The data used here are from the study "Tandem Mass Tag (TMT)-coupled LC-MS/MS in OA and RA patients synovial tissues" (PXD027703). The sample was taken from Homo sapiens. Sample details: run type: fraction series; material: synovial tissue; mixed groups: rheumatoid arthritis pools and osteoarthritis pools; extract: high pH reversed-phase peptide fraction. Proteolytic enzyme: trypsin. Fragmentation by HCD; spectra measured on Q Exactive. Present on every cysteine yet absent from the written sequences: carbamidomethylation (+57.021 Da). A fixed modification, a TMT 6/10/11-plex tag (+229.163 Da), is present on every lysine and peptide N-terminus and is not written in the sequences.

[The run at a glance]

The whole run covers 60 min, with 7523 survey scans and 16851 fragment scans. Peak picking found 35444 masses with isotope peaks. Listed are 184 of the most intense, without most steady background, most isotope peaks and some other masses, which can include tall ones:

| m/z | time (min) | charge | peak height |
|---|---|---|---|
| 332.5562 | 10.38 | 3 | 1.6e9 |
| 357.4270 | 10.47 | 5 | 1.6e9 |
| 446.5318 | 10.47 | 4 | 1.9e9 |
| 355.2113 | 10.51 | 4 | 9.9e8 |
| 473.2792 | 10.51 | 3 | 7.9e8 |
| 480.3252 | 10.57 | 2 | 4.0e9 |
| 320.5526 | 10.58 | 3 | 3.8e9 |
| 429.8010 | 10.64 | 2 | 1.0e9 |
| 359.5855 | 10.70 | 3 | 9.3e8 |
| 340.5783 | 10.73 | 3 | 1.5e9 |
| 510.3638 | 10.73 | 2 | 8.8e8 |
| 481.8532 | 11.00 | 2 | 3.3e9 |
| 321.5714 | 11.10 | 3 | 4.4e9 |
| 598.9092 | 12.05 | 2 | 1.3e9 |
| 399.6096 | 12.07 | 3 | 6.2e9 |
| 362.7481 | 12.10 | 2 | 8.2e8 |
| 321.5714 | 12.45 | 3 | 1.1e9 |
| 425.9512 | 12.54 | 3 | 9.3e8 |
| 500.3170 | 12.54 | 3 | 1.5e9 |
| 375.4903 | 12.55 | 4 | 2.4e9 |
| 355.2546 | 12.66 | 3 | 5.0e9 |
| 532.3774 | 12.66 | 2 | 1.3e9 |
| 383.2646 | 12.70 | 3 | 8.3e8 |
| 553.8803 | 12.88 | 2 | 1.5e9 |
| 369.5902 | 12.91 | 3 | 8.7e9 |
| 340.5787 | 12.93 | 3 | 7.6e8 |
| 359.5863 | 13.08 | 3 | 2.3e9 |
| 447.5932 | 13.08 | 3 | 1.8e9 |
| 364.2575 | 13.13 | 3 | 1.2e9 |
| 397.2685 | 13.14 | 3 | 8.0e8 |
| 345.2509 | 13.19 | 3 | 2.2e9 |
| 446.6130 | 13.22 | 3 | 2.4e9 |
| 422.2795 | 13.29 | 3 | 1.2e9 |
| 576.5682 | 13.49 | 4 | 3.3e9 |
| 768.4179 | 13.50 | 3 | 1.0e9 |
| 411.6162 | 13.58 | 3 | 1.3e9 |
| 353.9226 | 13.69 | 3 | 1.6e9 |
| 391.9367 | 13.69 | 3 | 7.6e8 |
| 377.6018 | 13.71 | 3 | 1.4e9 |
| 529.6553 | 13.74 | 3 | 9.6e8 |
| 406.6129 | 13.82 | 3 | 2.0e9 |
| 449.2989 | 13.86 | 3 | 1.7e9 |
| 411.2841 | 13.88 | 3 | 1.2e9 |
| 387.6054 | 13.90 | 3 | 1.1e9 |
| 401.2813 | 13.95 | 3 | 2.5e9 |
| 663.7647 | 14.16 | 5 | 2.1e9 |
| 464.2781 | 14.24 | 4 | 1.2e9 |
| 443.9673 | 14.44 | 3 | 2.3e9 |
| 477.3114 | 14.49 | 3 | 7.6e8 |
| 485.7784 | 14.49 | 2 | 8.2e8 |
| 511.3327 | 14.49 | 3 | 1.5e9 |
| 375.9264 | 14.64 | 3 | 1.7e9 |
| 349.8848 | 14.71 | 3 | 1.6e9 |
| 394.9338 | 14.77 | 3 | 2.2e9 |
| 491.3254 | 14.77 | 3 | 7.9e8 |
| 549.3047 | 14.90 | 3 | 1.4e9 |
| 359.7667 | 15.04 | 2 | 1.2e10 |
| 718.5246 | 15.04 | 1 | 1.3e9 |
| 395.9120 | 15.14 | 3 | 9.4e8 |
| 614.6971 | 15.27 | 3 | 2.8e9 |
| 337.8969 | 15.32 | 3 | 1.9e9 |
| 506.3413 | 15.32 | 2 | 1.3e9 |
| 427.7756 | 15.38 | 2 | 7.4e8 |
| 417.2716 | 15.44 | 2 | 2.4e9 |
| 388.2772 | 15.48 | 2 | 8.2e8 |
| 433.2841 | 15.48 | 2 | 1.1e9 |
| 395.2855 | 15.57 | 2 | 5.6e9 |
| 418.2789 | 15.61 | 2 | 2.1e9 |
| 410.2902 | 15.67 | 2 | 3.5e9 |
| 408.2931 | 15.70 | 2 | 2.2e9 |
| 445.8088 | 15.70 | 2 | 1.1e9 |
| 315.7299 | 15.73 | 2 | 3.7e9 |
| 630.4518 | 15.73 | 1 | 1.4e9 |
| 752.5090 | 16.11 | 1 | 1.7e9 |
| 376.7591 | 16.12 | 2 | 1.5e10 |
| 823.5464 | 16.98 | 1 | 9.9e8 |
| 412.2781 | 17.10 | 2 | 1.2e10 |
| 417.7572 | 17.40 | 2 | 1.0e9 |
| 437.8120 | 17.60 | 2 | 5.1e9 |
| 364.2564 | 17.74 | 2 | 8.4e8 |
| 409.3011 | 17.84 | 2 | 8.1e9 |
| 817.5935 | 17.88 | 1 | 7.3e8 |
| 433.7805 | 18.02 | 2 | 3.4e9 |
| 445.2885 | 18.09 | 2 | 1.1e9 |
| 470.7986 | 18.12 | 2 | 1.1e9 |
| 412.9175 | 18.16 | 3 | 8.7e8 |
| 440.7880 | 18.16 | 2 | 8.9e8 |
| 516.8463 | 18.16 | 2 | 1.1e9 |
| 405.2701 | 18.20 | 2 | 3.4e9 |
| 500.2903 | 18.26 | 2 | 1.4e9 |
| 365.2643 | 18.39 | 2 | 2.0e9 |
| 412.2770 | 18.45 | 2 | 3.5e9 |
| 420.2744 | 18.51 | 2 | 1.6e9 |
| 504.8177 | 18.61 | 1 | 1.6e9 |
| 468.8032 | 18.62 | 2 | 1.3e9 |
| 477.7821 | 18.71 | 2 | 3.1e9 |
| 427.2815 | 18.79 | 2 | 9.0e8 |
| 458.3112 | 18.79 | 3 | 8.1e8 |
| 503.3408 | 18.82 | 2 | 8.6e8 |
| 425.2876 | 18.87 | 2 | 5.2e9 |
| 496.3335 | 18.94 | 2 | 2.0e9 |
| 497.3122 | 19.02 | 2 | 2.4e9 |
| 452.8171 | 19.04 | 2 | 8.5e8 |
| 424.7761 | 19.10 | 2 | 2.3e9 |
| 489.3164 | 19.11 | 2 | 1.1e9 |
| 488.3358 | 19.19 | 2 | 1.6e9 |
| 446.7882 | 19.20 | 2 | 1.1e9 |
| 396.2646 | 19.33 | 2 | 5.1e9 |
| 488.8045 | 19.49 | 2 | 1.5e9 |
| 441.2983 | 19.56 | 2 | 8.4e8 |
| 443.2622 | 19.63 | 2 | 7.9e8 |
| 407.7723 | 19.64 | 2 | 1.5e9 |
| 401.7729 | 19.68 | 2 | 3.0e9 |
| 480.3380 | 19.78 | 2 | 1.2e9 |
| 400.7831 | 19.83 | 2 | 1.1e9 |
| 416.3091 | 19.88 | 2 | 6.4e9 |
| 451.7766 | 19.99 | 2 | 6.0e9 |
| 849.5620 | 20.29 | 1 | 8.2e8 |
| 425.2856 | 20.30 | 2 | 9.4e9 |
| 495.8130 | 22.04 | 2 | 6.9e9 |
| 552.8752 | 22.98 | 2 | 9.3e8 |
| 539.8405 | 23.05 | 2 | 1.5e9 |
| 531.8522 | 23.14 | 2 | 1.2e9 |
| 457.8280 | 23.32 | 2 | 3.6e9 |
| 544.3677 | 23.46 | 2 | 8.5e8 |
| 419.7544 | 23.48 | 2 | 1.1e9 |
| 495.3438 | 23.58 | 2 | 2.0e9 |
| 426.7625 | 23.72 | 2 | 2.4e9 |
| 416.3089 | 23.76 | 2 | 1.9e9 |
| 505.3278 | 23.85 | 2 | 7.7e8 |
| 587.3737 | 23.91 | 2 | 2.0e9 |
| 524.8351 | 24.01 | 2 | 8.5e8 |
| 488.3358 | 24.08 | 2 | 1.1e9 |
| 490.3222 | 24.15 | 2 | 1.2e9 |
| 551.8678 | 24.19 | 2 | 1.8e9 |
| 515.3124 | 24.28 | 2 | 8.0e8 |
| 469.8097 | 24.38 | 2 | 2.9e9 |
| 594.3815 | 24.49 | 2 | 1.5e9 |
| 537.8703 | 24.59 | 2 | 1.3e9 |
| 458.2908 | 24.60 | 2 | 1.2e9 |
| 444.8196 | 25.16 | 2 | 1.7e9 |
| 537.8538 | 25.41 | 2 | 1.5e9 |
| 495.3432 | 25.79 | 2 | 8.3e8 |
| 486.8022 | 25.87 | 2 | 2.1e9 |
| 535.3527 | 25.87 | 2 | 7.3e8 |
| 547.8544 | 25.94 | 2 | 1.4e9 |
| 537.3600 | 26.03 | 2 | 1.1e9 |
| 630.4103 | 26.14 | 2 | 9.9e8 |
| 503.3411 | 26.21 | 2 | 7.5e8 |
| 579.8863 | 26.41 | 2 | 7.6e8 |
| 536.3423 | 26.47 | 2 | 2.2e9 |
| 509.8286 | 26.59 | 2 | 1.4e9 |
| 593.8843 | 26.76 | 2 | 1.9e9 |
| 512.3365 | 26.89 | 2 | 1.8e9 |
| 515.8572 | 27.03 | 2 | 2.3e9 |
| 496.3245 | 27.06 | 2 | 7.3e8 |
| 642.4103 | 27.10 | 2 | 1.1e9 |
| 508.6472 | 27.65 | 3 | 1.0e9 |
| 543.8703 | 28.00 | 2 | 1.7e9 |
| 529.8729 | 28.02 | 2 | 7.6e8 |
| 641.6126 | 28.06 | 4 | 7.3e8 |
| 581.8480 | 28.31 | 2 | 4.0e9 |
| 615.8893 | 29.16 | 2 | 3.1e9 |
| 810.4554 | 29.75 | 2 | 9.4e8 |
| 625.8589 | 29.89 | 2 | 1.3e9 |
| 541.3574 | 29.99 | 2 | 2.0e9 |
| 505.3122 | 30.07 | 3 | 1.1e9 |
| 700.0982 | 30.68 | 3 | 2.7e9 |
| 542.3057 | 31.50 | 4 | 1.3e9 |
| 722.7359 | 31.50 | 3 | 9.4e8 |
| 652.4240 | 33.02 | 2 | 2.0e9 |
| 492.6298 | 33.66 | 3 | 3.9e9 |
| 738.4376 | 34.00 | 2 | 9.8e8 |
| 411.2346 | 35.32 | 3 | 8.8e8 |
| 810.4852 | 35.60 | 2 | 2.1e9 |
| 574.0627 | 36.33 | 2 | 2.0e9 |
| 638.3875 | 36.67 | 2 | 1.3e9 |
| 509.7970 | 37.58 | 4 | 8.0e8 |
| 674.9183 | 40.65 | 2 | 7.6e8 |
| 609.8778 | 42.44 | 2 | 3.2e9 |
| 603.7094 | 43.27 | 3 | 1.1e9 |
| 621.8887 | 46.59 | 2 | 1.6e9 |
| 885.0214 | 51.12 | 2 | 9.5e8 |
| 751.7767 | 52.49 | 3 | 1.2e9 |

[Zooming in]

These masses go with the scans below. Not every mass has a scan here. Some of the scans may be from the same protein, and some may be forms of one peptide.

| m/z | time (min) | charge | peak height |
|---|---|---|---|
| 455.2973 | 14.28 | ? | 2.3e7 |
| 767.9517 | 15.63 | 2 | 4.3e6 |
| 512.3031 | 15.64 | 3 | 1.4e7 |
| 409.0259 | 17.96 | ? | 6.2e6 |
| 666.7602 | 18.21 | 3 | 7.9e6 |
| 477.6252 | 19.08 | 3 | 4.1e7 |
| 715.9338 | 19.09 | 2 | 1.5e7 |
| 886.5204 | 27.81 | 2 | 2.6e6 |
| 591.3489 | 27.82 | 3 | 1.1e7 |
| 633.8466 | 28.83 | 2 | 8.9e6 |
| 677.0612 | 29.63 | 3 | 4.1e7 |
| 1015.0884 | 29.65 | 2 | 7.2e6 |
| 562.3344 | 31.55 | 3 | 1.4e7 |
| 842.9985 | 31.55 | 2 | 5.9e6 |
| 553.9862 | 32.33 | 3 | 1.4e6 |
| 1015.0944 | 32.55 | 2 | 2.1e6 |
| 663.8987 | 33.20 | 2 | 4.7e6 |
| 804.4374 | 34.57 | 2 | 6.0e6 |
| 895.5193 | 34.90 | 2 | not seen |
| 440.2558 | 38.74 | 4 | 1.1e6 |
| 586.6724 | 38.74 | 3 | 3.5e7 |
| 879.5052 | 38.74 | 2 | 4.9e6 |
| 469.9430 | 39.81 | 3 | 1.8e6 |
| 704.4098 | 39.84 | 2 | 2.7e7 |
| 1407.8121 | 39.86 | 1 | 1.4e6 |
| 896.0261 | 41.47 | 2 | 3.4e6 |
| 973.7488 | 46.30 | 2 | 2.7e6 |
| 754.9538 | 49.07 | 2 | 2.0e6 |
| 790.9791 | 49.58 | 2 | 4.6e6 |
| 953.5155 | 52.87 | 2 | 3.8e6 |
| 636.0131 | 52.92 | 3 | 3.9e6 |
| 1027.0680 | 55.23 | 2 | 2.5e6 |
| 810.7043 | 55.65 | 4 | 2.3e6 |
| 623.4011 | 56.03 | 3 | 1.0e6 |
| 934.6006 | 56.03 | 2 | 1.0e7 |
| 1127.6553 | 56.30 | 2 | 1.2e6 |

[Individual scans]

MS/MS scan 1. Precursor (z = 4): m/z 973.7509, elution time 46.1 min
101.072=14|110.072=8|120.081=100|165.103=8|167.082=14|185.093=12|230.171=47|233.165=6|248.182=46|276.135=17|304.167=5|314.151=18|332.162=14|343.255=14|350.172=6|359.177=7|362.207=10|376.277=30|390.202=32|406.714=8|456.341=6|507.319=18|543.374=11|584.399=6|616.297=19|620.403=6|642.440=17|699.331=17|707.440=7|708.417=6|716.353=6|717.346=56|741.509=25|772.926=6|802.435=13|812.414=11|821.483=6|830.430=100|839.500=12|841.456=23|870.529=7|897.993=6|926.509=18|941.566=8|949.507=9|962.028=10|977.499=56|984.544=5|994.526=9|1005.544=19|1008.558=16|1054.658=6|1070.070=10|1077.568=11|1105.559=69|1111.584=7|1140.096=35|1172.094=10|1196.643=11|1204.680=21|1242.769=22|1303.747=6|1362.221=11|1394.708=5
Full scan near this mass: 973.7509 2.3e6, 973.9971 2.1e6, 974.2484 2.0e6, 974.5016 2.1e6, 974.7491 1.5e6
Best candidate: unknown

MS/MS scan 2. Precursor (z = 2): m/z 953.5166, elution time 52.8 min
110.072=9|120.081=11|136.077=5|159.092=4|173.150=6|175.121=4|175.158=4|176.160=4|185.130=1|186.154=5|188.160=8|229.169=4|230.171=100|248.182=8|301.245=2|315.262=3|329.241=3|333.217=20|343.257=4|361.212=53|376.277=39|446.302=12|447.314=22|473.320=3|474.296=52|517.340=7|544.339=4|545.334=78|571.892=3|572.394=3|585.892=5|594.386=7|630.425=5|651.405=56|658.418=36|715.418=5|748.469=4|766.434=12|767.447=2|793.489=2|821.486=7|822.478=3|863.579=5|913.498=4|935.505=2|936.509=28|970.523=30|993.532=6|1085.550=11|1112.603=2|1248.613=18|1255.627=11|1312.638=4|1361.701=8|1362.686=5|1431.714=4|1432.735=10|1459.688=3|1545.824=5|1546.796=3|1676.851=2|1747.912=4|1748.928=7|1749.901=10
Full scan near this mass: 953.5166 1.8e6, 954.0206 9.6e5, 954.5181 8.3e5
Best candidate: MLAIYDGFDGFAK (confidence 0.99)
From: ATP-dependent 6-phosphofructokinase, platelet type (PFKP, Q01813)
Interpreted peaks: 120.08: immonium F | 136.08: immonium Y | 185.13: internal LA | 230.17: intact tag | 333.22: a1 | 361.21: b1 | 376.28: y1 | 446.30: a2 | 447.31: y2 | 474.30: b2 | 517.34: a3 | 545.33: b3 | 594.39: y3 | 630.43: a4 | 651.41: y4 | 658.42: b4 | 766.43: y5 | 793.49: a5 | 821.49: b5 | 913.50: y6 | 936.51: b6 | 970.52: y7 | 993.53: b7 | 1085.55: y8 | 1248.61: y9 | 1255.63: b9 | 1312.64: b10 | 1361.70: y10 | 1432.74: y11 | 1545.82: y12

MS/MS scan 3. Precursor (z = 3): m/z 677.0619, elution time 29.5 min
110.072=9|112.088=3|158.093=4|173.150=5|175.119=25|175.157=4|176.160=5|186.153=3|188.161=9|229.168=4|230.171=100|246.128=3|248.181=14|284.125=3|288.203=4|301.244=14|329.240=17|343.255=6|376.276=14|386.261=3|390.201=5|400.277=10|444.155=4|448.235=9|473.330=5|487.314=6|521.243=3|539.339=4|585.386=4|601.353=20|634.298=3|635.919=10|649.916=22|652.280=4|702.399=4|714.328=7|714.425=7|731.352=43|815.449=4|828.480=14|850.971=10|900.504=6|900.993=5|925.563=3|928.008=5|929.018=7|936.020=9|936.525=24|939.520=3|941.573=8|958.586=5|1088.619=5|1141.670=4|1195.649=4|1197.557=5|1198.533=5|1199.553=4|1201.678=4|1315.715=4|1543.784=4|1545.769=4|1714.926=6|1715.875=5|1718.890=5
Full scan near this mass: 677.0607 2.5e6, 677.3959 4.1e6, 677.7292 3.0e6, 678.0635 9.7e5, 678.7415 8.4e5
Best candidate: VASNLNLKPGECLR (confidence 0.99)
From: Galectin-1 (LGALS1, P09382)
Interpreted peaks: 112.09: immonium R-NH3 | 158.09: y1-NH3 | 175.12: y1 | 230.17: intact tag | 284.13: internal PGE | 288.20: y2 | 301.24: a1 | 329.24: b1 | 400.28: b2 | 444.16: internal PGEC | 448.24: y3 | 487.31: b3 | 601.35: b4 | 634.30: y5 | 649.92: b8^2 | 714.33: y6-NH3 | 731.35: y6 | 815.45: y12^2 | 828.48: b6 | 850.97: y13^2 | 941.57: b7 | 1088.62: y7

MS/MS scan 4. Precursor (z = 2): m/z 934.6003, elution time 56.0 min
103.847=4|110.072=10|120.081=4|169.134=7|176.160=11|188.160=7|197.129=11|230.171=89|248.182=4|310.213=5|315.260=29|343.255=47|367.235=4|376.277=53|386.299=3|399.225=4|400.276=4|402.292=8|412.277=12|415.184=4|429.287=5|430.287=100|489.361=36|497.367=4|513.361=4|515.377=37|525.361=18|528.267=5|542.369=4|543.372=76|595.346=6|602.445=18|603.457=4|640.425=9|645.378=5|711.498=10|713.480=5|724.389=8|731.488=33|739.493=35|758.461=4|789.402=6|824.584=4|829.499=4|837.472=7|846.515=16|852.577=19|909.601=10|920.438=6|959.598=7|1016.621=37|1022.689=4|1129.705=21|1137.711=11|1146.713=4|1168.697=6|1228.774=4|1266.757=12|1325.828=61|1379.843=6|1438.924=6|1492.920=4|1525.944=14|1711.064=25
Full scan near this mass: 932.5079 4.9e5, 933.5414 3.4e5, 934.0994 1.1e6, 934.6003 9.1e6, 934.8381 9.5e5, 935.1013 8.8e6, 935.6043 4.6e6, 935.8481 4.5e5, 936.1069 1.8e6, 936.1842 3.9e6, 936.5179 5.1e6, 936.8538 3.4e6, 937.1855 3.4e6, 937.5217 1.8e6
Best candidate: ISLPVIGLDEILK (confidence 0.99)
From: Sarcoplasmic/endoplasmic reticulum calcium ATPase 1 (ATP2A1, O14983)
Interpreted peaks: 169.13: internal PV-CO | 197.13: internal PV | 230.17: intact tag | 310.21: internal LPV | 315.26: a1 | 343.26: b1 | 367.24: internal PVIG | 376.28: y1 | 399.23: internal IGLD | 402.29: a2 | 412.28: b2-H2O | 415.18: internal GLDE | 430.29: b2 | 489.36: y2 | 515.38: a3 | 525.36: b3-H2O | 543.37: b3 | 595.35: internal PVIGLD | 602.45: y3 | 640.43: b4 | 711.50: a5 | 713.48: y4-H2O | 731.49: y4 | 739.49: b5 | 824.58: a6 | 846.52: y5 | 852.58: b6 | 909.60: b7 | 959.60: y6 | 1016.62: y7 | 1022.69: b8 | 1129.71: y8 | 1137.71: b9 | 1228.77: y9 | 1266.76: b10 | 1325.83: y10 | 1379.84: b11 | 1438.92: y11 | 1492.92: b12 | 1525.94: y12

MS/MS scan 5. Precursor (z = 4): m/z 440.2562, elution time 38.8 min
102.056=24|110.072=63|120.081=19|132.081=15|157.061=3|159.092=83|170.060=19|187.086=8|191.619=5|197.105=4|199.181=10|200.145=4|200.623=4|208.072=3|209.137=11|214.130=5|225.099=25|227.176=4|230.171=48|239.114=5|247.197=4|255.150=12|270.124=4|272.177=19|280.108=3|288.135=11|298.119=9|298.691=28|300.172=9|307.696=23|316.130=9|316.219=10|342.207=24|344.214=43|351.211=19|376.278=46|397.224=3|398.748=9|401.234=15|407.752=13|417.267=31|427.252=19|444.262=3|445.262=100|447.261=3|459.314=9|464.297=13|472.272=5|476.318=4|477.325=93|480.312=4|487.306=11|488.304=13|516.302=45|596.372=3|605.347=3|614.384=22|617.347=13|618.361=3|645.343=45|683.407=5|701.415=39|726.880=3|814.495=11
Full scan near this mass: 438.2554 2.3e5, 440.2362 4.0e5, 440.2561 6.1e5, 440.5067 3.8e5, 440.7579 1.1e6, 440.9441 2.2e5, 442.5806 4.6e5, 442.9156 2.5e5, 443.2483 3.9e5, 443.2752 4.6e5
Best candidate: NTAEWLLSHTK (confidence 0.99)
From: Purine nucleoside phosphorylase (PNP, P00491)
Interpreted peaks: 102.06: immonium E | 110.07: immonium H | 159.09: immonium W | 197.11: internal SH-CO | 199.18: internal LL-CO | 225.10: internal SH | 227.18: internal LL | 230.17: intact tag | 239.11: internal HT | 272.18: internal WL-CO | 288.14: internal EW-CO | 298.12: internal EW-H2O | 298.69: y3-H2O^2 | 300.17: internal WL | 307.70: y3^2 | 316.13: internal EW | 316.22: a1 | 342.21: y4-H2O^2 | 344.21: b1 | 351.21: y4^2 | 376.28: y1 | 398.75: y5-H2O^2 | 407.75: y5^2 | 417.27: a2 | 427.25: b2-H2O | 445.26: b2 | 459.31: y2-H2O | 464.30: y6^2 | 472.27: y10^3 | 477.33: y2 | 488.30: a3 | 516.30: b3 | 596.37: y3-H2O | 614.38: y3 | 617.35: a4 | 645.34: b4 | 683.41: y4-H2O | 701.42: y4 | 814.50: y5

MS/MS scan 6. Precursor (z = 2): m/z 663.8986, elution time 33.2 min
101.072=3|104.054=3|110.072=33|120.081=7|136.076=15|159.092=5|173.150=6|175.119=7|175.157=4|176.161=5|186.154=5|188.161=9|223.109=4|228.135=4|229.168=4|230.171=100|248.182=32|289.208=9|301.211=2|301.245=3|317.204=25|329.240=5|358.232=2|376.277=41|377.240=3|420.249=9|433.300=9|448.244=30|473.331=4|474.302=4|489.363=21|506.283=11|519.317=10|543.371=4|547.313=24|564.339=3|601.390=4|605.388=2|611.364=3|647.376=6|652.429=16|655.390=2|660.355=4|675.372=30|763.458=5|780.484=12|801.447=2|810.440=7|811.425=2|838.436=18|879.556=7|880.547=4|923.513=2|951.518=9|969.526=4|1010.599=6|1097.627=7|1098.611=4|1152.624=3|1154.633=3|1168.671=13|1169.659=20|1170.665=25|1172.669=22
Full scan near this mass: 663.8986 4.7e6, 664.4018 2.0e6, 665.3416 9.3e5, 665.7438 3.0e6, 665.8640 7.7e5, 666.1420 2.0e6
Best candidate: SMVQYLK (confidence 0.99)
From: Isoamyl acetate-hydrolyzing esterase 1 homolog (IAH1, Q2TAA2)
Interpreted peaks: 101.07: immonium Q | 104.05: immonium M | 136.08: immonium Y | 228.14: internal VQ | 230.17: intact tag | 289.21: a1 | 317.20: b1 | 376.28: y1 | 420.25: a2 | 448.24: b2 | 489.36: y2 | 519.32: a3 | 547.31: b3 | 647.38: a4 | 652.43: y3 | 655.39: prec-NH3^2 | 675.37: b4 | 763.46: y4-NH3 | 780.48: y4 | 810.44: a5 | 838.44: b5 | 879.56: y5 | 951.52: b6 | 1010.60: y6

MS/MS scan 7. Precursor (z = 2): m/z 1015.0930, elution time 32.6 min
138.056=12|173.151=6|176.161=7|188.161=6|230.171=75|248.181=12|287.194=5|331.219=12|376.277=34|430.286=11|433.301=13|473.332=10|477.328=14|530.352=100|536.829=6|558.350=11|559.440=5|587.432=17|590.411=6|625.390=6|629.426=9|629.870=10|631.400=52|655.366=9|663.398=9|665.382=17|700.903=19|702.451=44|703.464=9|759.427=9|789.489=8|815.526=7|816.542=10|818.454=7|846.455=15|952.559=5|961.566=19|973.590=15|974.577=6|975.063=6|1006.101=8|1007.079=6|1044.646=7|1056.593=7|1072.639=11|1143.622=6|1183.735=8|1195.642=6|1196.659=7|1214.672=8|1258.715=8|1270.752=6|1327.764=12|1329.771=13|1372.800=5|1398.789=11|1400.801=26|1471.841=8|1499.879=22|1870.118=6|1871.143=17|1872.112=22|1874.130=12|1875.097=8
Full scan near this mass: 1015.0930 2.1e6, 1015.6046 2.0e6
Best candidate: TVQSNSPISALAPTGK (confidence 0.99)
From: Vesicle-associated membrane protein-associated protein B/C (VAPB, O95292)
Interpreted peaks: 230.17: intact tag | 331.22: b1 | 376.28: y1 | 430.29: b2 | 433.30: y2 | 530.35: a3 | 558.35: b3 | 631.40: y4 | 759.43: b5 | 815.53: y6 | 846.46: b6 | 973.59: y8 | 1006.10: prec-H2O^2 | 1056.59: b8 | 1143.62: b9 | 1183.74: y10 | 1196.66: b10-H2O | 1214.67: b10 | 1270.75: y11 | 1327.76: b11 | 1398.79: b12 | 1471.84: y13

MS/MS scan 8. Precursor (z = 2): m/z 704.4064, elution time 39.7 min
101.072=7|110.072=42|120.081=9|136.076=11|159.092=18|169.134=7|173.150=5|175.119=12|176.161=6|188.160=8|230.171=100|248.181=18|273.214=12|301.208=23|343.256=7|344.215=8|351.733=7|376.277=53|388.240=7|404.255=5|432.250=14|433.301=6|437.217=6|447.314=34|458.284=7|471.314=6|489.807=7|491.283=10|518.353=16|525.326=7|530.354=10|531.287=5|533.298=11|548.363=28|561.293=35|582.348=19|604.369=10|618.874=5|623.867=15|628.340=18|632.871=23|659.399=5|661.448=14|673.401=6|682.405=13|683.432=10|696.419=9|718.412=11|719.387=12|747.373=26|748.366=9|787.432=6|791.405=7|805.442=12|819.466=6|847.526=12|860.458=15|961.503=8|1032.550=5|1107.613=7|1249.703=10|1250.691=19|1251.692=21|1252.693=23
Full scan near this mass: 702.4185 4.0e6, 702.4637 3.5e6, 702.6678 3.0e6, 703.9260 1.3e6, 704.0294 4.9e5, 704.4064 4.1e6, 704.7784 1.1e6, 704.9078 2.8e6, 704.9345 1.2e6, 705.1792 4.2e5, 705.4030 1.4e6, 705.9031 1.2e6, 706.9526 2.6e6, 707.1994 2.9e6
Best candidate: AMEWITAK (confidence 0.99)
From: ATP-dependent 6-phosphofructokinase, platelet type (PFKP, Q01813)
Interpreted peaks: 159.09: immonium W | 230.17: intact tag | 273.21: a1 | 301.21: b1 | 376.28: y1 | 404.26: a2 | 432.25: b2 | 447.31: y2 | 530.35: y3-H2O | 533.30: a3 | 548.36: y3 | 561.29: b3 | 661.45: y4 | 747.37: b4 | 847.53: y5 | 860.46: b5 | 961.50: b6 | 1032.55: b7 | 1107.61: y7

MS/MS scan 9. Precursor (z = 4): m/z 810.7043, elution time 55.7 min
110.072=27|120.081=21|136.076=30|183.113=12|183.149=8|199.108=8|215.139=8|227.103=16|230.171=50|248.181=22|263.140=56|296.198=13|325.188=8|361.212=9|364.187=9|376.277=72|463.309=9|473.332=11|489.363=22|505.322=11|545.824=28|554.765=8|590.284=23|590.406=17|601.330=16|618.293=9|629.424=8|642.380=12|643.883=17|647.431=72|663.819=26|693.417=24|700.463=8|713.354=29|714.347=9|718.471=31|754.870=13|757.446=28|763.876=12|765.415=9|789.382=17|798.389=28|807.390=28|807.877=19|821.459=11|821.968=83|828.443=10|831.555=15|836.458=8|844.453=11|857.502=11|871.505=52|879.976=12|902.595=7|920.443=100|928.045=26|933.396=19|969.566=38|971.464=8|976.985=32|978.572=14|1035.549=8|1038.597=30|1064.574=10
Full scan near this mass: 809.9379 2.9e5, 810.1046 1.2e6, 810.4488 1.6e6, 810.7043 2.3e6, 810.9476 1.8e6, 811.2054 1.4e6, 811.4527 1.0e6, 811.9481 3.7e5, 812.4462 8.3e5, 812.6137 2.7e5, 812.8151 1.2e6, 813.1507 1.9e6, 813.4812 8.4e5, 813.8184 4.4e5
Best candidate: no confident match

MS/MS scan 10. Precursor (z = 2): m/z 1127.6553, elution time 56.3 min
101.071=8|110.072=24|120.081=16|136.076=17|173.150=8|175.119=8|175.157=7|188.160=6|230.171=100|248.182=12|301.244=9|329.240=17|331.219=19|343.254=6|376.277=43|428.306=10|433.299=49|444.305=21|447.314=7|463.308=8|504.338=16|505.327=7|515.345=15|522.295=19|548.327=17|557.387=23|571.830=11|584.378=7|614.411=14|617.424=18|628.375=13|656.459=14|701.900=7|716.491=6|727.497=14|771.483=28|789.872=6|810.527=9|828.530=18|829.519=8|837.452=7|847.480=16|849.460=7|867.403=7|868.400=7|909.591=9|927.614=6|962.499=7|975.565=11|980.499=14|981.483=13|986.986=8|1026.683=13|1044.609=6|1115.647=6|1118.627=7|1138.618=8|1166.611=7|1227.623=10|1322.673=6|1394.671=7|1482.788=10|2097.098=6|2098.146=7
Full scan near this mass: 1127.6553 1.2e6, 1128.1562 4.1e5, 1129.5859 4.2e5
Best candidate: TLLVDGFYAAEQVLQK via the M+1 peak (confidence 0.99)
From: Trimethyllysine dioxygenase, mitochondrial (TMLHE, Q9NVH6)
Interpreted peaks: 101.07: immonium Q | 120.08: immonium F | 136.08: immonium Y | 230.17: intact tag | 331.22: b1 | 376.28: y1 | 444.31: b2 | 504.34: y2 | 557.39: b3 | 617.42: y3 | 656.46: b4 | 716.49: y4 | 771.48: b5 | 975.57: b7 | 1044.61: y7 | 1115.65: y8 | 1118.63: prec-NH3^2 | 1138.62: b8 | 1482.79: y11

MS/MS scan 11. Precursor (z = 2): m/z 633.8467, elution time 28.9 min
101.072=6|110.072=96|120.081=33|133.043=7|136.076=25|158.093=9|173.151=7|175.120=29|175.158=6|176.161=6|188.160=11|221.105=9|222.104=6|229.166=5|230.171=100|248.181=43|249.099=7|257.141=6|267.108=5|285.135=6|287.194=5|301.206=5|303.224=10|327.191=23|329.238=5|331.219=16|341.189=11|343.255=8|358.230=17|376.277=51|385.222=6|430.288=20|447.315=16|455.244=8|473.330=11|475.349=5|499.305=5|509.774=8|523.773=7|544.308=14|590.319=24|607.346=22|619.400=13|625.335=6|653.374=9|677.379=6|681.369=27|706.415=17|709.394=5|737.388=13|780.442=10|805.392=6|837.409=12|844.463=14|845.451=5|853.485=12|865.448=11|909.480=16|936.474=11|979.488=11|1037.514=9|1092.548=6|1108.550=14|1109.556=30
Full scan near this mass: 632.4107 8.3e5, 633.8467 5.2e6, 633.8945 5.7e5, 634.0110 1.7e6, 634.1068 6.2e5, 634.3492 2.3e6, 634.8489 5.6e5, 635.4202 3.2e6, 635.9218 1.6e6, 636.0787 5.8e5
Best candidate: TVCFQNLR (confidence 0.99)
From: Cytoplasmic FMR1-interacting protein 1 (CYFIP1, Q7L576)
Interpreted peaks: 101.07: immonium Q | 120.08: immonium F | 133.04: immonium C(cam) | 158.09: y1-NH3 | 175.12: y1 | 230.17: intact tag | 257.14: y4-NH3^2 | 303.22: a1 | 331.22: b1 | 385.22: y3-NH3 | 430.29: b2 | 590.32: b3 | 625.34: prec-NH3^2 | 677.38: y5 | 709.39: a4 | 737.39: b4 | 837.41: y6 | 865.45: b5 | 936.47: y7 | 979.49: b6

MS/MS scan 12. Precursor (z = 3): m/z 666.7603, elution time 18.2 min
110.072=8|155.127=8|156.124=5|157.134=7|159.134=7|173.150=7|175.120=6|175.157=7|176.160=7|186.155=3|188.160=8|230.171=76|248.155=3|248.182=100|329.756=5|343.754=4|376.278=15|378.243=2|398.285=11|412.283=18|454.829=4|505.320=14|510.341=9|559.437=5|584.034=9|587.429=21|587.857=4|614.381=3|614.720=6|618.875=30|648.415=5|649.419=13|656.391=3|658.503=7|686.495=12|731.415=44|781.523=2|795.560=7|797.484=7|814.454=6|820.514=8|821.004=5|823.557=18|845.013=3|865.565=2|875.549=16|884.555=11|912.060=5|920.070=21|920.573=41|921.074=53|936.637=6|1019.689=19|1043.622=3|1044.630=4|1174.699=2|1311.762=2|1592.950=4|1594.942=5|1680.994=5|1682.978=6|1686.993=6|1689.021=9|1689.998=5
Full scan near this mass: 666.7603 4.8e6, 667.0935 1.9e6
Best candidate: no confident match

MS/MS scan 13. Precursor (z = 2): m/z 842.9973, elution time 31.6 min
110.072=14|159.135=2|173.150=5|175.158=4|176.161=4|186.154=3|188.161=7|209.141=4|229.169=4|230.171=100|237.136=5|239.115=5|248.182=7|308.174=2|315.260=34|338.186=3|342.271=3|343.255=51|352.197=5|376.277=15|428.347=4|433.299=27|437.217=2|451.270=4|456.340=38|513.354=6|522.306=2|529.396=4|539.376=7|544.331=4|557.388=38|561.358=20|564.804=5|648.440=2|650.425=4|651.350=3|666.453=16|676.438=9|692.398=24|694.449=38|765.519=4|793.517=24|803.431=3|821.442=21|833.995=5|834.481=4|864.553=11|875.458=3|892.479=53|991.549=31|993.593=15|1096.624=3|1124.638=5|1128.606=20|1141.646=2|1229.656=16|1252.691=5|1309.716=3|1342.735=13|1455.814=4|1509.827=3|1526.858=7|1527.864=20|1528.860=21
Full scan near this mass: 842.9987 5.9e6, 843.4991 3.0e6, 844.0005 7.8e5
Best candidate: ILTHVAEMQGK (confidence 0.99)
From: SUN domain-containing protein 2 (SUN2, Q9UH99)
Interpreted peaks: 110.07: immonium H | 209.14: internal HV-CO | 230.17: intact tag | 237.14: internal HV | 239.12: internal TH | 308.17: internal HVA | 315.26: a1 | 338.19: internal THV | 343.26: b1 | 352.20: internal LTH | 376.28: y1 | 428.35: a2 | 433.30: y2 | 437.22: internal HVAE | 451.27: internal LTHV | 456.34: b2 | 529.40: a3 | 539.38: b3-H2O | 544.33: y3-NH3 | 557.39: b3 | 561.36: y3 | 564.80: y8^2 | 666.45: a4 | 676.44: b4-H2O | 692.40: y4 | 694.45: b4 | 765.52: a5 | 793.52: b5 | 803.43: y5-H2O | 821.44: y5 | 834.00: prec-H2O^2 | 834.48: prec-NH3^2 | 864.55: b6 | 875.46: y6-NH3 | 892.48: y6 | 991.55: y7 | 993.59: b7 | 1124.64: b8 | 1128.61: y8 | 1229.66: y9 | 1252.69: b9 | 1309.72: b10 | 1342.74: y10

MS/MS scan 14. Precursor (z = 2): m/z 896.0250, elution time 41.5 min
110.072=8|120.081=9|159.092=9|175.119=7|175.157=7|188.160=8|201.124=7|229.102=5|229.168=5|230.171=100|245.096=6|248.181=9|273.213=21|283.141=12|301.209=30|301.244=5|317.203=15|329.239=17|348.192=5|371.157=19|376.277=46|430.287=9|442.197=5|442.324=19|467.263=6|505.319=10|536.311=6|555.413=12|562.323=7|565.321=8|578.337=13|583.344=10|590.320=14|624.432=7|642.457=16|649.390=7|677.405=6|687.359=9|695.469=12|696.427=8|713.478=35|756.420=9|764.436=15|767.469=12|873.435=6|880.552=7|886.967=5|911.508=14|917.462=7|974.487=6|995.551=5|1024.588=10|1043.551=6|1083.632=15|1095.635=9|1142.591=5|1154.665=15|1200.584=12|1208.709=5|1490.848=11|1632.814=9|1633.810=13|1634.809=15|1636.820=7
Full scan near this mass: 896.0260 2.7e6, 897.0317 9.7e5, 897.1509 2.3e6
Best candidate: APGQLALFSVSDK (confidence 0.99)
From: Bifunctional purine biosynthesis protein ATIC (ATIC, P31939)
Interpreted peaks: 120.08: immonium F | 230.17: intact tag | 273.21: a1 | 283.14: internal PGQ | 301.21: b1 | 348.19: internal LFS | 376.28: y1 | 467.26: internal PGQLA | 578.34: y3 | 583.34: b4 | 677.41: y4 | 696.43: b5 | 764.44: y5 | 767.47: b6 | 880.55: b7 | 911.51: y6 | 1024.59: y7 | 1095.64: y8 | 1208.71: y9 | 1490.85: y12

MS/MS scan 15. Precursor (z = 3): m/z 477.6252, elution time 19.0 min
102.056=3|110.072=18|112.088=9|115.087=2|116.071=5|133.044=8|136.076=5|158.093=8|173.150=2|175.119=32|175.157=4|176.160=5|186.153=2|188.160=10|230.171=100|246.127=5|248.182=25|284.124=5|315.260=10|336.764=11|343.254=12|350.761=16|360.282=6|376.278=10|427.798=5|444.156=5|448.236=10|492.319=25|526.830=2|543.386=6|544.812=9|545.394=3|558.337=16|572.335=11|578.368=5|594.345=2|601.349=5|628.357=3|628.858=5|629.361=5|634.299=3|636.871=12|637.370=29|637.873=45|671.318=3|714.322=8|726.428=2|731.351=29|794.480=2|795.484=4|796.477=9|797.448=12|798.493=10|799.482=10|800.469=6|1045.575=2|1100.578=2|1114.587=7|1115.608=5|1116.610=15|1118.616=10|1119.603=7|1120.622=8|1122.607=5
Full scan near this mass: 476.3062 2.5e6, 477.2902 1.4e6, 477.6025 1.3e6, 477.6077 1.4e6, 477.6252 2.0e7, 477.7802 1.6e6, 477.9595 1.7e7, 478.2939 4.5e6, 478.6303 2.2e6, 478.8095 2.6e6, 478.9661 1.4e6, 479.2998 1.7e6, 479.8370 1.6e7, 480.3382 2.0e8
Against scan 3, the neutral mass is about 598.31 Da lighter. The peaks in common include scan 3's y1, y3, y5 and y6. Moved by the same mass, divided by the ion's charge: that scan's b7 to 343.25 (b1 here), b8^2 to 350.76 (b2^2 here).
Best candidate: LKPGECLR (confidence 0.99)
From: Galectin-1 (LGALS1, P09382)
Interpreted peaks: 102.06: immonium E | 112.09: immonium R-NH3 | 133.04: immonium C(cam) | 158.09: y1-NH3 | 175.12: y1 | 230.17: intact tag | 284.12: internal PGE | 315.26: a1 | 343.25: b1 | 350.76: b2^2 | 427.80: b4^2 | 444.16: internal PGEC | 448.24: y3 | 492.32: b5^2 | 544.81: y7^2 | 572.34: b6^2 | 634.30: y5 | 714.32: y6-NH3 | 731.35: y6

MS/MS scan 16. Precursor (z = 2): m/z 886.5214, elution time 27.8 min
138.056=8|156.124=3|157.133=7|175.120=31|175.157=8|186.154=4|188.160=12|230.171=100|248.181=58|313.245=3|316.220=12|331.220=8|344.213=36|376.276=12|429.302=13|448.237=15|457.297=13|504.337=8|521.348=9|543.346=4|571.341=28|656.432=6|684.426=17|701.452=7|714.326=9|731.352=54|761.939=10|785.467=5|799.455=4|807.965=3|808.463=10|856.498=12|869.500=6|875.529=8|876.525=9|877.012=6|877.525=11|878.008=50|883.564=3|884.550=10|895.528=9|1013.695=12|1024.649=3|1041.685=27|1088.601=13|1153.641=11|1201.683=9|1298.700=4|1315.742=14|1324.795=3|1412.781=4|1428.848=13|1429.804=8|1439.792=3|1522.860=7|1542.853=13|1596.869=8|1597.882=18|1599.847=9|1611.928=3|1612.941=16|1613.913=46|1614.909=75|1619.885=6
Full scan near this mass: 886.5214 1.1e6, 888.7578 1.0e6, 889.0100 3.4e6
Compared with scan 3, this peptide measures about 257.14 Da lighter. The peaks in common include scan 3's y1, y3, y6 and y7. Moved by the same mass, divided by the ion's charge: scan 3's b4 to 344.21 (b1 here), b6 to 571.34 (b3 here), b7 to 684.43 (b4 here), b8^2 to 521.35 (b5^2 here).
Best candidate: NLNLKPGECLR (confidence 0.99)
From: Galectin-1 (LGALS1, P09382)
Interpreted peaks: 175.12: y1 | 230.17: intact tag | 316.22: a1 | 344.21: b1 | 429.30: a2 | 448.24: y3 | 457.30: b2 | 521.35: b5^2 | 543.35: a3 | 571.34: b3 | 656.43: a4 | 684.43: b4 | 714.33: y6-NH3 | 731.35: y6 | 799.46: b10^2 | 877.53: prec-H2O^2 | 878.01: prec-NH3^2 | 1013.70: a5 | 1024.65: b5-NH3 | 1041.69: b5 | 1088.60: y7 | 1201.68: y8 | 1298.70: y9-NH3 | 1315.74: y9 | 1324.80: b8 | 1428.85: y10 | 1597.88: b10

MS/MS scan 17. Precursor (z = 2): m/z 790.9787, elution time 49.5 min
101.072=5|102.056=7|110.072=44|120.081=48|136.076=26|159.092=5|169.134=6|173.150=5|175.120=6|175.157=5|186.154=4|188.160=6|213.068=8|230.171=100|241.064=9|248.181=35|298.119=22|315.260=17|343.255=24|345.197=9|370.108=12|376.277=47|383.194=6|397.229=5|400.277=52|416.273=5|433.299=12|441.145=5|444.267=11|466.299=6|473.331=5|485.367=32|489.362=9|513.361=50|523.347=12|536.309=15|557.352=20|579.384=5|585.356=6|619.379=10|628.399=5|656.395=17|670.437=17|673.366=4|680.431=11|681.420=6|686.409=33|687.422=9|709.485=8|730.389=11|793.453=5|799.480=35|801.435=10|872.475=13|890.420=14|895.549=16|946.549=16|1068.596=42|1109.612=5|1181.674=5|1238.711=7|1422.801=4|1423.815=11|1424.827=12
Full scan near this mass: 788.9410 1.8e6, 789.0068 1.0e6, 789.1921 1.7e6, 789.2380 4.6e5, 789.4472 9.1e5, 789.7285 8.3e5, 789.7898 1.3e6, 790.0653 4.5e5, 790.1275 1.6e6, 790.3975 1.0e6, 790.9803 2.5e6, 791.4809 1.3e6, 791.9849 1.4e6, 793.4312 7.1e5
Best candidate: LGLPVADYFK (confidence 0.99)
From: ERI1 exoribonuclease 3 (ERI3, O43414)
Interpreted peaks: 120.08: immonium F | 136.08: immonium Y | 230.17: intact tag | 315.26: a1 | 343.26: b1 | 376.28: y1 | 383.19: internal PVAD | 400.28: b2 | 485.37: a3 | 513.36: b3 | 523.35: y2 | 686.41: y3 | 709.49: b5 | 801.44: y4 | 872.48: y5 | 895.55: b7 | 1068.60: y7 | 1181.67: y8 | 1238.71: y9

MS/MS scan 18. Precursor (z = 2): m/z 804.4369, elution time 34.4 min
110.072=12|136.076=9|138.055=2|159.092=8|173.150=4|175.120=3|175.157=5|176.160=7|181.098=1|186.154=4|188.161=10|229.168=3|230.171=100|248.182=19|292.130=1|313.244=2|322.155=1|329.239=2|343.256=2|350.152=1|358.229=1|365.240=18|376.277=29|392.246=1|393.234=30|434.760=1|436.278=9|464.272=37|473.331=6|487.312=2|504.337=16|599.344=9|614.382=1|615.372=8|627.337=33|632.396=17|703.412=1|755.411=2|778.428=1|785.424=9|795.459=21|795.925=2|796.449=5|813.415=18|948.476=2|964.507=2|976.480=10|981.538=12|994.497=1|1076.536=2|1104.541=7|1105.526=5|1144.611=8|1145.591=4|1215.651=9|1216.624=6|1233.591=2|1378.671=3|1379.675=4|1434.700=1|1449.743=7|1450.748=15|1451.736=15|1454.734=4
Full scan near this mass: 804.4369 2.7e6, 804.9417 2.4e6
Best candidate: YAYWYQQK (confidence 0.99)
From: Immunoglobulin lambda variable 3-10 (IGLV3-10, A0A075B6K4) (or a close relative)
Interpreted peaks: 136.08: immonium Y | 159.09: immonium W | 230.17: intact tag | 292.13: internal YQ | 322.16: internal YW-CO | 350.15: internal YW | 365.24: a1 | 376.28: y1 | 393.23: b1 | 436.28: a2 | 464.27: b2 | 487.31: y2-NH3 | 504.34: y2 | 599.34: a3 | 614.38: y3-H2O | 615.37: y3-NH3 | 627.34: b3 | 632.40: y3 | 778.43: y4-NH3 | 785.42: a4 | 795.46: y4 | 795.93: prec-NH3^2 | 813.42: b4 | 964.51: y5-NH3 | 976.48: b5 | 981.54: y5 | 1104.54: b6 | 1144.61: y6 | 1215.65: y7

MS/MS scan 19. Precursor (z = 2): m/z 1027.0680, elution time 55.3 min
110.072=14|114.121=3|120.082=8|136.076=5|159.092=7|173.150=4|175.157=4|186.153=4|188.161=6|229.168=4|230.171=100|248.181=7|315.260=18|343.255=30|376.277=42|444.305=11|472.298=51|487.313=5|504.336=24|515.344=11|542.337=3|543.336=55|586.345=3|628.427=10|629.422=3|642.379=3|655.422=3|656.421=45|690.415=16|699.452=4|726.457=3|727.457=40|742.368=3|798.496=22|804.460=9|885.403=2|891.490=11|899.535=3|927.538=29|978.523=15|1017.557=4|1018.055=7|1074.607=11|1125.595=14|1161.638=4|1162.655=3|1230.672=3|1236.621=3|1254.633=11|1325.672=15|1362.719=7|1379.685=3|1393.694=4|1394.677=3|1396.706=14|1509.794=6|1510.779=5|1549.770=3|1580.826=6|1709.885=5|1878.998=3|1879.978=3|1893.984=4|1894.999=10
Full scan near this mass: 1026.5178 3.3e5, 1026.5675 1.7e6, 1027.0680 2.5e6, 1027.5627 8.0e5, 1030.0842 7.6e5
Best candidate: LEALAAEFSSNWQK via the M+1 peak (confidence 0.99)
From: SUN domain-containing protein 2 (SUN2, Q9UH99)
Interpreted peaks: 120.08: immonium F | 159.09: immonium W | 230.17: intact tag | 315.26: a1 | 343.26: b1 | 376.28: y1 | 444.31: a2 | 472.30: b2 | 487.31: y2-NH3 | 504.34: y2 | 515.34: a3 | 543.34: b3 | 628.43: a4 | 656.42: b4 | 690.42: y3 | 727.46: b5 | 798.50: b6 | 804.46: y4 | 891.49: y5 | 927.54: b7 | 978.52: y6 | 1017.56: prec-H2O^2 | 1018.06: prec-NH3^2 | 1074.61: b8 | 1125.60: y7 | 1161.64: b9 | 1236.62: y8-H2O | 1254.63: y8 | 1325.67: y9 | 1362.72: b11 | 1379.69: y10-NH3 | 1396.71: y10 | 1509.79: y11 | 1580.83: y12 | 1709.89: y13

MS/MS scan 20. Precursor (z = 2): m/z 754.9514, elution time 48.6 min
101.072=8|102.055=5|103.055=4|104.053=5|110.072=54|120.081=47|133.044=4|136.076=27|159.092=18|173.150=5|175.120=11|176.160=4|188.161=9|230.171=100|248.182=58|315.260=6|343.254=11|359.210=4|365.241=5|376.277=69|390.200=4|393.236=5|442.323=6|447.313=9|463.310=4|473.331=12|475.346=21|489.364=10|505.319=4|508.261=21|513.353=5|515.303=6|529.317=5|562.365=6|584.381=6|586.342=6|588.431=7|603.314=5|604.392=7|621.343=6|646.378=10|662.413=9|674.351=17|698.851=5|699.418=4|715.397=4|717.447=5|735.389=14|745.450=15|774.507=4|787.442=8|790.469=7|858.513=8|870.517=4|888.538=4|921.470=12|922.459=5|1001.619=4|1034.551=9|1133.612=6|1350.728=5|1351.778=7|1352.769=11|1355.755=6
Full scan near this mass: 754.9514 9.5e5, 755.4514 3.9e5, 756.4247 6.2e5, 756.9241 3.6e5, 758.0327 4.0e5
Best candidate: YDLNWLVK (confidence 0.99)
From: Trimethyllysine dioxygenase, mitochondrial (TMLHE, Q9NVH6)
Interpreted peaks: 136.08: immonium Y | 159.09: immonium W | 230.17: intact tag | 365.24: a1 | 376.28: y1 | 393.24: b1 | 475.35: y2 | 508.26: b2 | 588.43: y3 | 621.34: b3 | 735.39: b4 | 774.51: y4 | 888.54: y5 | 921.47: b5 | 1001.62: y6 | 1034.55: b6 | 1133.61: b7

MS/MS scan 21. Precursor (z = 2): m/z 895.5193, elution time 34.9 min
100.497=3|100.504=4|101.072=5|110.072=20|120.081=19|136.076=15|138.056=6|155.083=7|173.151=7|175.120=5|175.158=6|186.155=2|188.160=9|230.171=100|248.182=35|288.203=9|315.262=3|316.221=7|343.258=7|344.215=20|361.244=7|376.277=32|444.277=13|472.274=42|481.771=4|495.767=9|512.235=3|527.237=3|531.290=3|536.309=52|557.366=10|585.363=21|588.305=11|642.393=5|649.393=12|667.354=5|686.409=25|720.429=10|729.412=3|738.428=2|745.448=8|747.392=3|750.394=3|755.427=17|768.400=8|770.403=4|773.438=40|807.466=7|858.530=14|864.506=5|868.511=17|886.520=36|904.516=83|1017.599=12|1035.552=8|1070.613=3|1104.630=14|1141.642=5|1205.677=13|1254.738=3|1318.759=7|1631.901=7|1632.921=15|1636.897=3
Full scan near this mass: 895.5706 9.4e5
Best candidate: NQLTSLPSAICK (confidence 0.99)
From: Protein flightless-1 homolog (FLII, Q13045)
Interpreted peaks: 101.07: immonium Q | 230.17: intact tag | 316.22: a1 | 344.22: b1 | 376.28: y1 | 444.28: a2 | 472.27: b2 | 536.31: y2 | 557.37: a3 | 585.36: b3 | 649.39: y3 | 686.41: b4 | 720.43: y4 | 745.45: a5 | 755.43: b5-H2O | 773.44: b5 | 807.47: y5 | 858.53: a6 | 868.51: b6-H2O | 886.52: b6 | 904.52: y6 | 1017.60: y7 | 1070.61: b8 | 1104.63: y8 | 1141.64: b9 | 1205.68: y9 | 1254.74: b10 | 1318.76: y10

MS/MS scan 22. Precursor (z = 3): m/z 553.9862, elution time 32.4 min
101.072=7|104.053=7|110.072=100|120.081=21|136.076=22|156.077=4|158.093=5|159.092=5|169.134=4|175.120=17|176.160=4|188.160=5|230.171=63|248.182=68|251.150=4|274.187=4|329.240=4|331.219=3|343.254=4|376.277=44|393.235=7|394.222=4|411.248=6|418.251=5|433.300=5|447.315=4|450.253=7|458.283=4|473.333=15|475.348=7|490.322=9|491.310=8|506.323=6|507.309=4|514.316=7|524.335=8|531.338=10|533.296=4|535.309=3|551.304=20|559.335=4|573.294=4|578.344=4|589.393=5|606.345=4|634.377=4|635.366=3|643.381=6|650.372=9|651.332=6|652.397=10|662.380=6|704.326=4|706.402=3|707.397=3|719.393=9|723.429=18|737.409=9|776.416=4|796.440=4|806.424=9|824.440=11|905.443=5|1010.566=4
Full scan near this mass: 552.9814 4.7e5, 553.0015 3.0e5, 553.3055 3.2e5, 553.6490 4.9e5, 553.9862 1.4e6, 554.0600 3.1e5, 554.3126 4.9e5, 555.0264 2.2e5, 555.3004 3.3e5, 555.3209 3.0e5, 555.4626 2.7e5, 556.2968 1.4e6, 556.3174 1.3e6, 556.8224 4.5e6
Best candidate: YGTVSSIAQLHVR (confidence 0.99)
From: Myopalladin (MYPN, Q86TC9)
Interpreted peaks: 101.07: immonium Q | 110.07: immonium H | 136.08: immonium Y | 158.09: y1-NH3 | 175.12: y1 | 230.17: intact tag | 251.15: internal LH | 274.19: y2 | 393.24: b1 | 394.22: y3-NH3 | 411.25: y3 | 450.25: b2 | 506.32: y4-H2O | 507.31: y4-NH3 | 524.34: y4 | 533.30: b3-H2O | 551.30: b3 | 635.37: y5-NH3 | 650.37: b4 | 652.40: y5 | 706.40: y6-NH3 | 719.39: b5-H2O | 723.43: y6 | 737.41: b5 | 796.44: a6 | 806.42: b6-H2O | 824.44: b6 | 1010.57: y9

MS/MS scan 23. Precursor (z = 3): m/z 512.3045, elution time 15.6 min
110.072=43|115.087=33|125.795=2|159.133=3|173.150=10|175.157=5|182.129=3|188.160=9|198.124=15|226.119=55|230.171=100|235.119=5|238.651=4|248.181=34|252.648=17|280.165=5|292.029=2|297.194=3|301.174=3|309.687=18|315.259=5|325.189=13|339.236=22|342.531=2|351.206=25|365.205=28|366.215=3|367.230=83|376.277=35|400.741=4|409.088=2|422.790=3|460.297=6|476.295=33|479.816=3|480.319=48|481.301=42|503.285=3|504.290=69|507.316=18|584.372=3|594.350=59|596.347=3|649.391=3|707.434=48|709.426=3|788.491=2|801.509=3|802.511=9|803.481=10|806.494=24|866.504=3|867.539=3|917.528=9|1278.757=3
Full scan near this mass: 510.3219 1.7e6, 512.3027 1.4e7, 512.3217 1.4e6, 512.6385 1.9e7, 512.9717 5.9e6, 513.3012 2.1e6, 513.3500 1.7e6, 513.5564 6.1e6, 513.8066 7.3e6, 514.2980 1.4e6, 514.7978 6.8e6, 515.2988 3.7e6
Best candidate: HHPQVLSMK (confidence 0.99)
From: Bifunctional purine biosynthesis protein ATIC (ATIC, P31939)
Interpreted peaks: 110.07: immonium H | 198.12: internal PQ-CO | 226.12: internal PQ | 230.17: intact tag | 235.12: internal HP | 252.65: b2^2 | 301.17: b3^2 | 325.19: internal PQV | 339.24: a1 | 365.21: b4^2 | 367.23: b1 | 376.28: y1 | 476.30: a2 | 504.29: b2 | 507.32: y2 | 594.35: y3 | 707.43: y4 | 788.49: y5-H2O | 917.53: y6-NH3

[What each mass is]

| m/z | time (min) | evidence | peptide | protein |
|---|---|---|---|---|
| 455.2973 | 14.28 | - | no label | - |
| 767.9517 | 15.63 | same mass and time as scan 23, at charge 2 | HHPQVLSMK | ATIC |
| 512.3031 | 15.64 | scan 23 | HHPQVLSMK | ATIC |
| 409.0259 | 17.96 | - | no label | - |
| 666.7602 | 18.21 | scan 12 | no label | - |
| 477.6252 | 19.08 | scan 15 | LKPGECLR | LGALS1 |
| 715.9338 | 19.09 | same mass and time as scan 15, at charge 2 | LKPGECLR | LGALS1 |
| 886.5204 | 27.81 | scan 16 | NLNLKPGECLR | LGALS1 |
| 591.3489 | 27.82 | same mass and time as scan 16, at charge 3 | NLNLKPGECLR | LGALS1 |
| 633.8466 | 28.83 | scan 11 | TVCFQNLR | CYFIP1 |
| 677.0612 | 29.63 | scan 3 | VASNLNLKPGECLR | LGALS1 |
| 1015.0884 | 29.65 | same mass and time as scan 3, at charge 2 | VASNLNLKPGECLR | LGALS1 |
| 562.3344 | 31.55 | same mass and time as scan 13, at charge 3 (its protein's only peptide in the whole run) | ILTHVAEMQGK | SUN2 (rests on one peptide) |
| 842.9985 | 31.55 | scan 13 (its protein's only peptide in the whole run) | ILTHVAEMQGK | SUN2 (rests on one peptide) |
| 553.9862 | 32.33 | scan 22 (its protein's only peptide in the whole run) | YGTVSSIAQLHVR | MYPN (rests on one peptide) |
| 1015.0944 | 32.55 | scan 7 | TVQSNSPISALAPTGK | VAPB |
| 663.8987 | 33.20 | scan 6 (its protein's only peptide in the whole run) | SMVQYLK | IAH1 (rests on one peptide) |
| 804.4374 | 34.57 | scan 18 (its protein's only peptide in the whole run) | YAYWYQQK | IGLV3-10 (or a close relative) (rests on one peptide) |
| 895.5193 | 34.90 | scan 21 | NQLTSLPSAICK | FLII |
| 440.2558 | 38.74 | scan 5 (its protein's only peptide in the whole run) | NTAEWLLSHTK | PNP (rests on one peptide) |
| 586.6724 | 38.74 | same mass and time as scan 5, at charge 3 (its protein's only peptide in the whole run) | NTAEWLLSHTK | PNP (rests on one peptide) |
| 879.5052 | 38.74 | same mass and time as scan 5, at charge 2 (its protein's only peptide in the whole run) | NTAEWLLSHTK | PNP (rests on one peptide) |
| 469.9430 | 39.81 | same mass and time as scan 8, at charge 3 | AMEWITAK | PFKP |
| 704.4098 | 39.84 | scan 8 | AMEWITAK | PFKP |
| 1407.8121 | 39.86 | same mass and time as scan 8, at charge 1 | AMEWITAK | PFKP |
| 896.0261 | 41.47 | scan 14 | APGQLALFSVSDK | ATIC |
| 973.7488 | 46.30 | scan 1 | no label | - |
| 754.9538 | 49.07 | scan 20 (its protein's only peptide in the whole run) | YDLNWLVK | TMLHE (rests on one peptide) |
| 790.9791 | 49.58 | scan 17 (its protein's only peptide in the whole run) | LGLPVADYFK | ERI3 (rests on one peptide) |
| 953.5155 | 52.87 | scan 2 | MLAIYDGFDGFAK | PFKP |
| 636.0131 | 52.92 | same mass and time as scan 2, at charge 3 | MLAIYDGFDGFAK | PFKP |
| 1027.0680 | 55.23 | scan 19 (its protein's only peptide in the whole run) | LEALAAEFSSNWQK via the M+1 peak | SUN2 (rests on one peptide) |
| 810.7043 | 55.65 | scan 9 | no label | - |
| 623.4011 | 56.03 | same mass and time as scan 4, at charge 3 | ISLPVIGLDEILK | ATP2A1 |
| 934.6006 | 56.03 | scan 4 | ISLPVIGLDEILK | ATP2A1 |
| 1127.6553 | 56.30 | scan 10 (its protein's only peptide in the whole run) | TLLVDGFYAAEQVLQK via the M+1 peak | TMLHE (rests on one peptide) |

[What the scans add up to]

- Scans 2 and 8: 2 peptides of ATP-dependent 6-phosphofructokinase, platelet type (PFKP, Q01813). These scans cover residues 443-455 and 693-700 of its 784 residues.
- Scans 3, 15 and 16: 3 peptides of Galectin-1 (LGALS1, P09382). These scans cover residues 6-19 of its 135 residues.
- Scans 10 and 20: 2 peptides of Trimethyllysine dioxygenase, mitochondrial (TMLHE, Q9NVH6). These scans cover residues 128-135 and 269-284 of its 421 residues.
- Scans 13 and 19: 2 peptides of SUN domain-containing protein 2 (SUN2, Q9UH99). These scans cover residues 287-300 and 492-502 of its 717 residues.
- Scans 14 and 23: 2 peptides of Bifunctional purine biosynthesis protein ATIC (ATIC, P31939). These scans cover residues 2-14 and 469-477 of its 592 residues.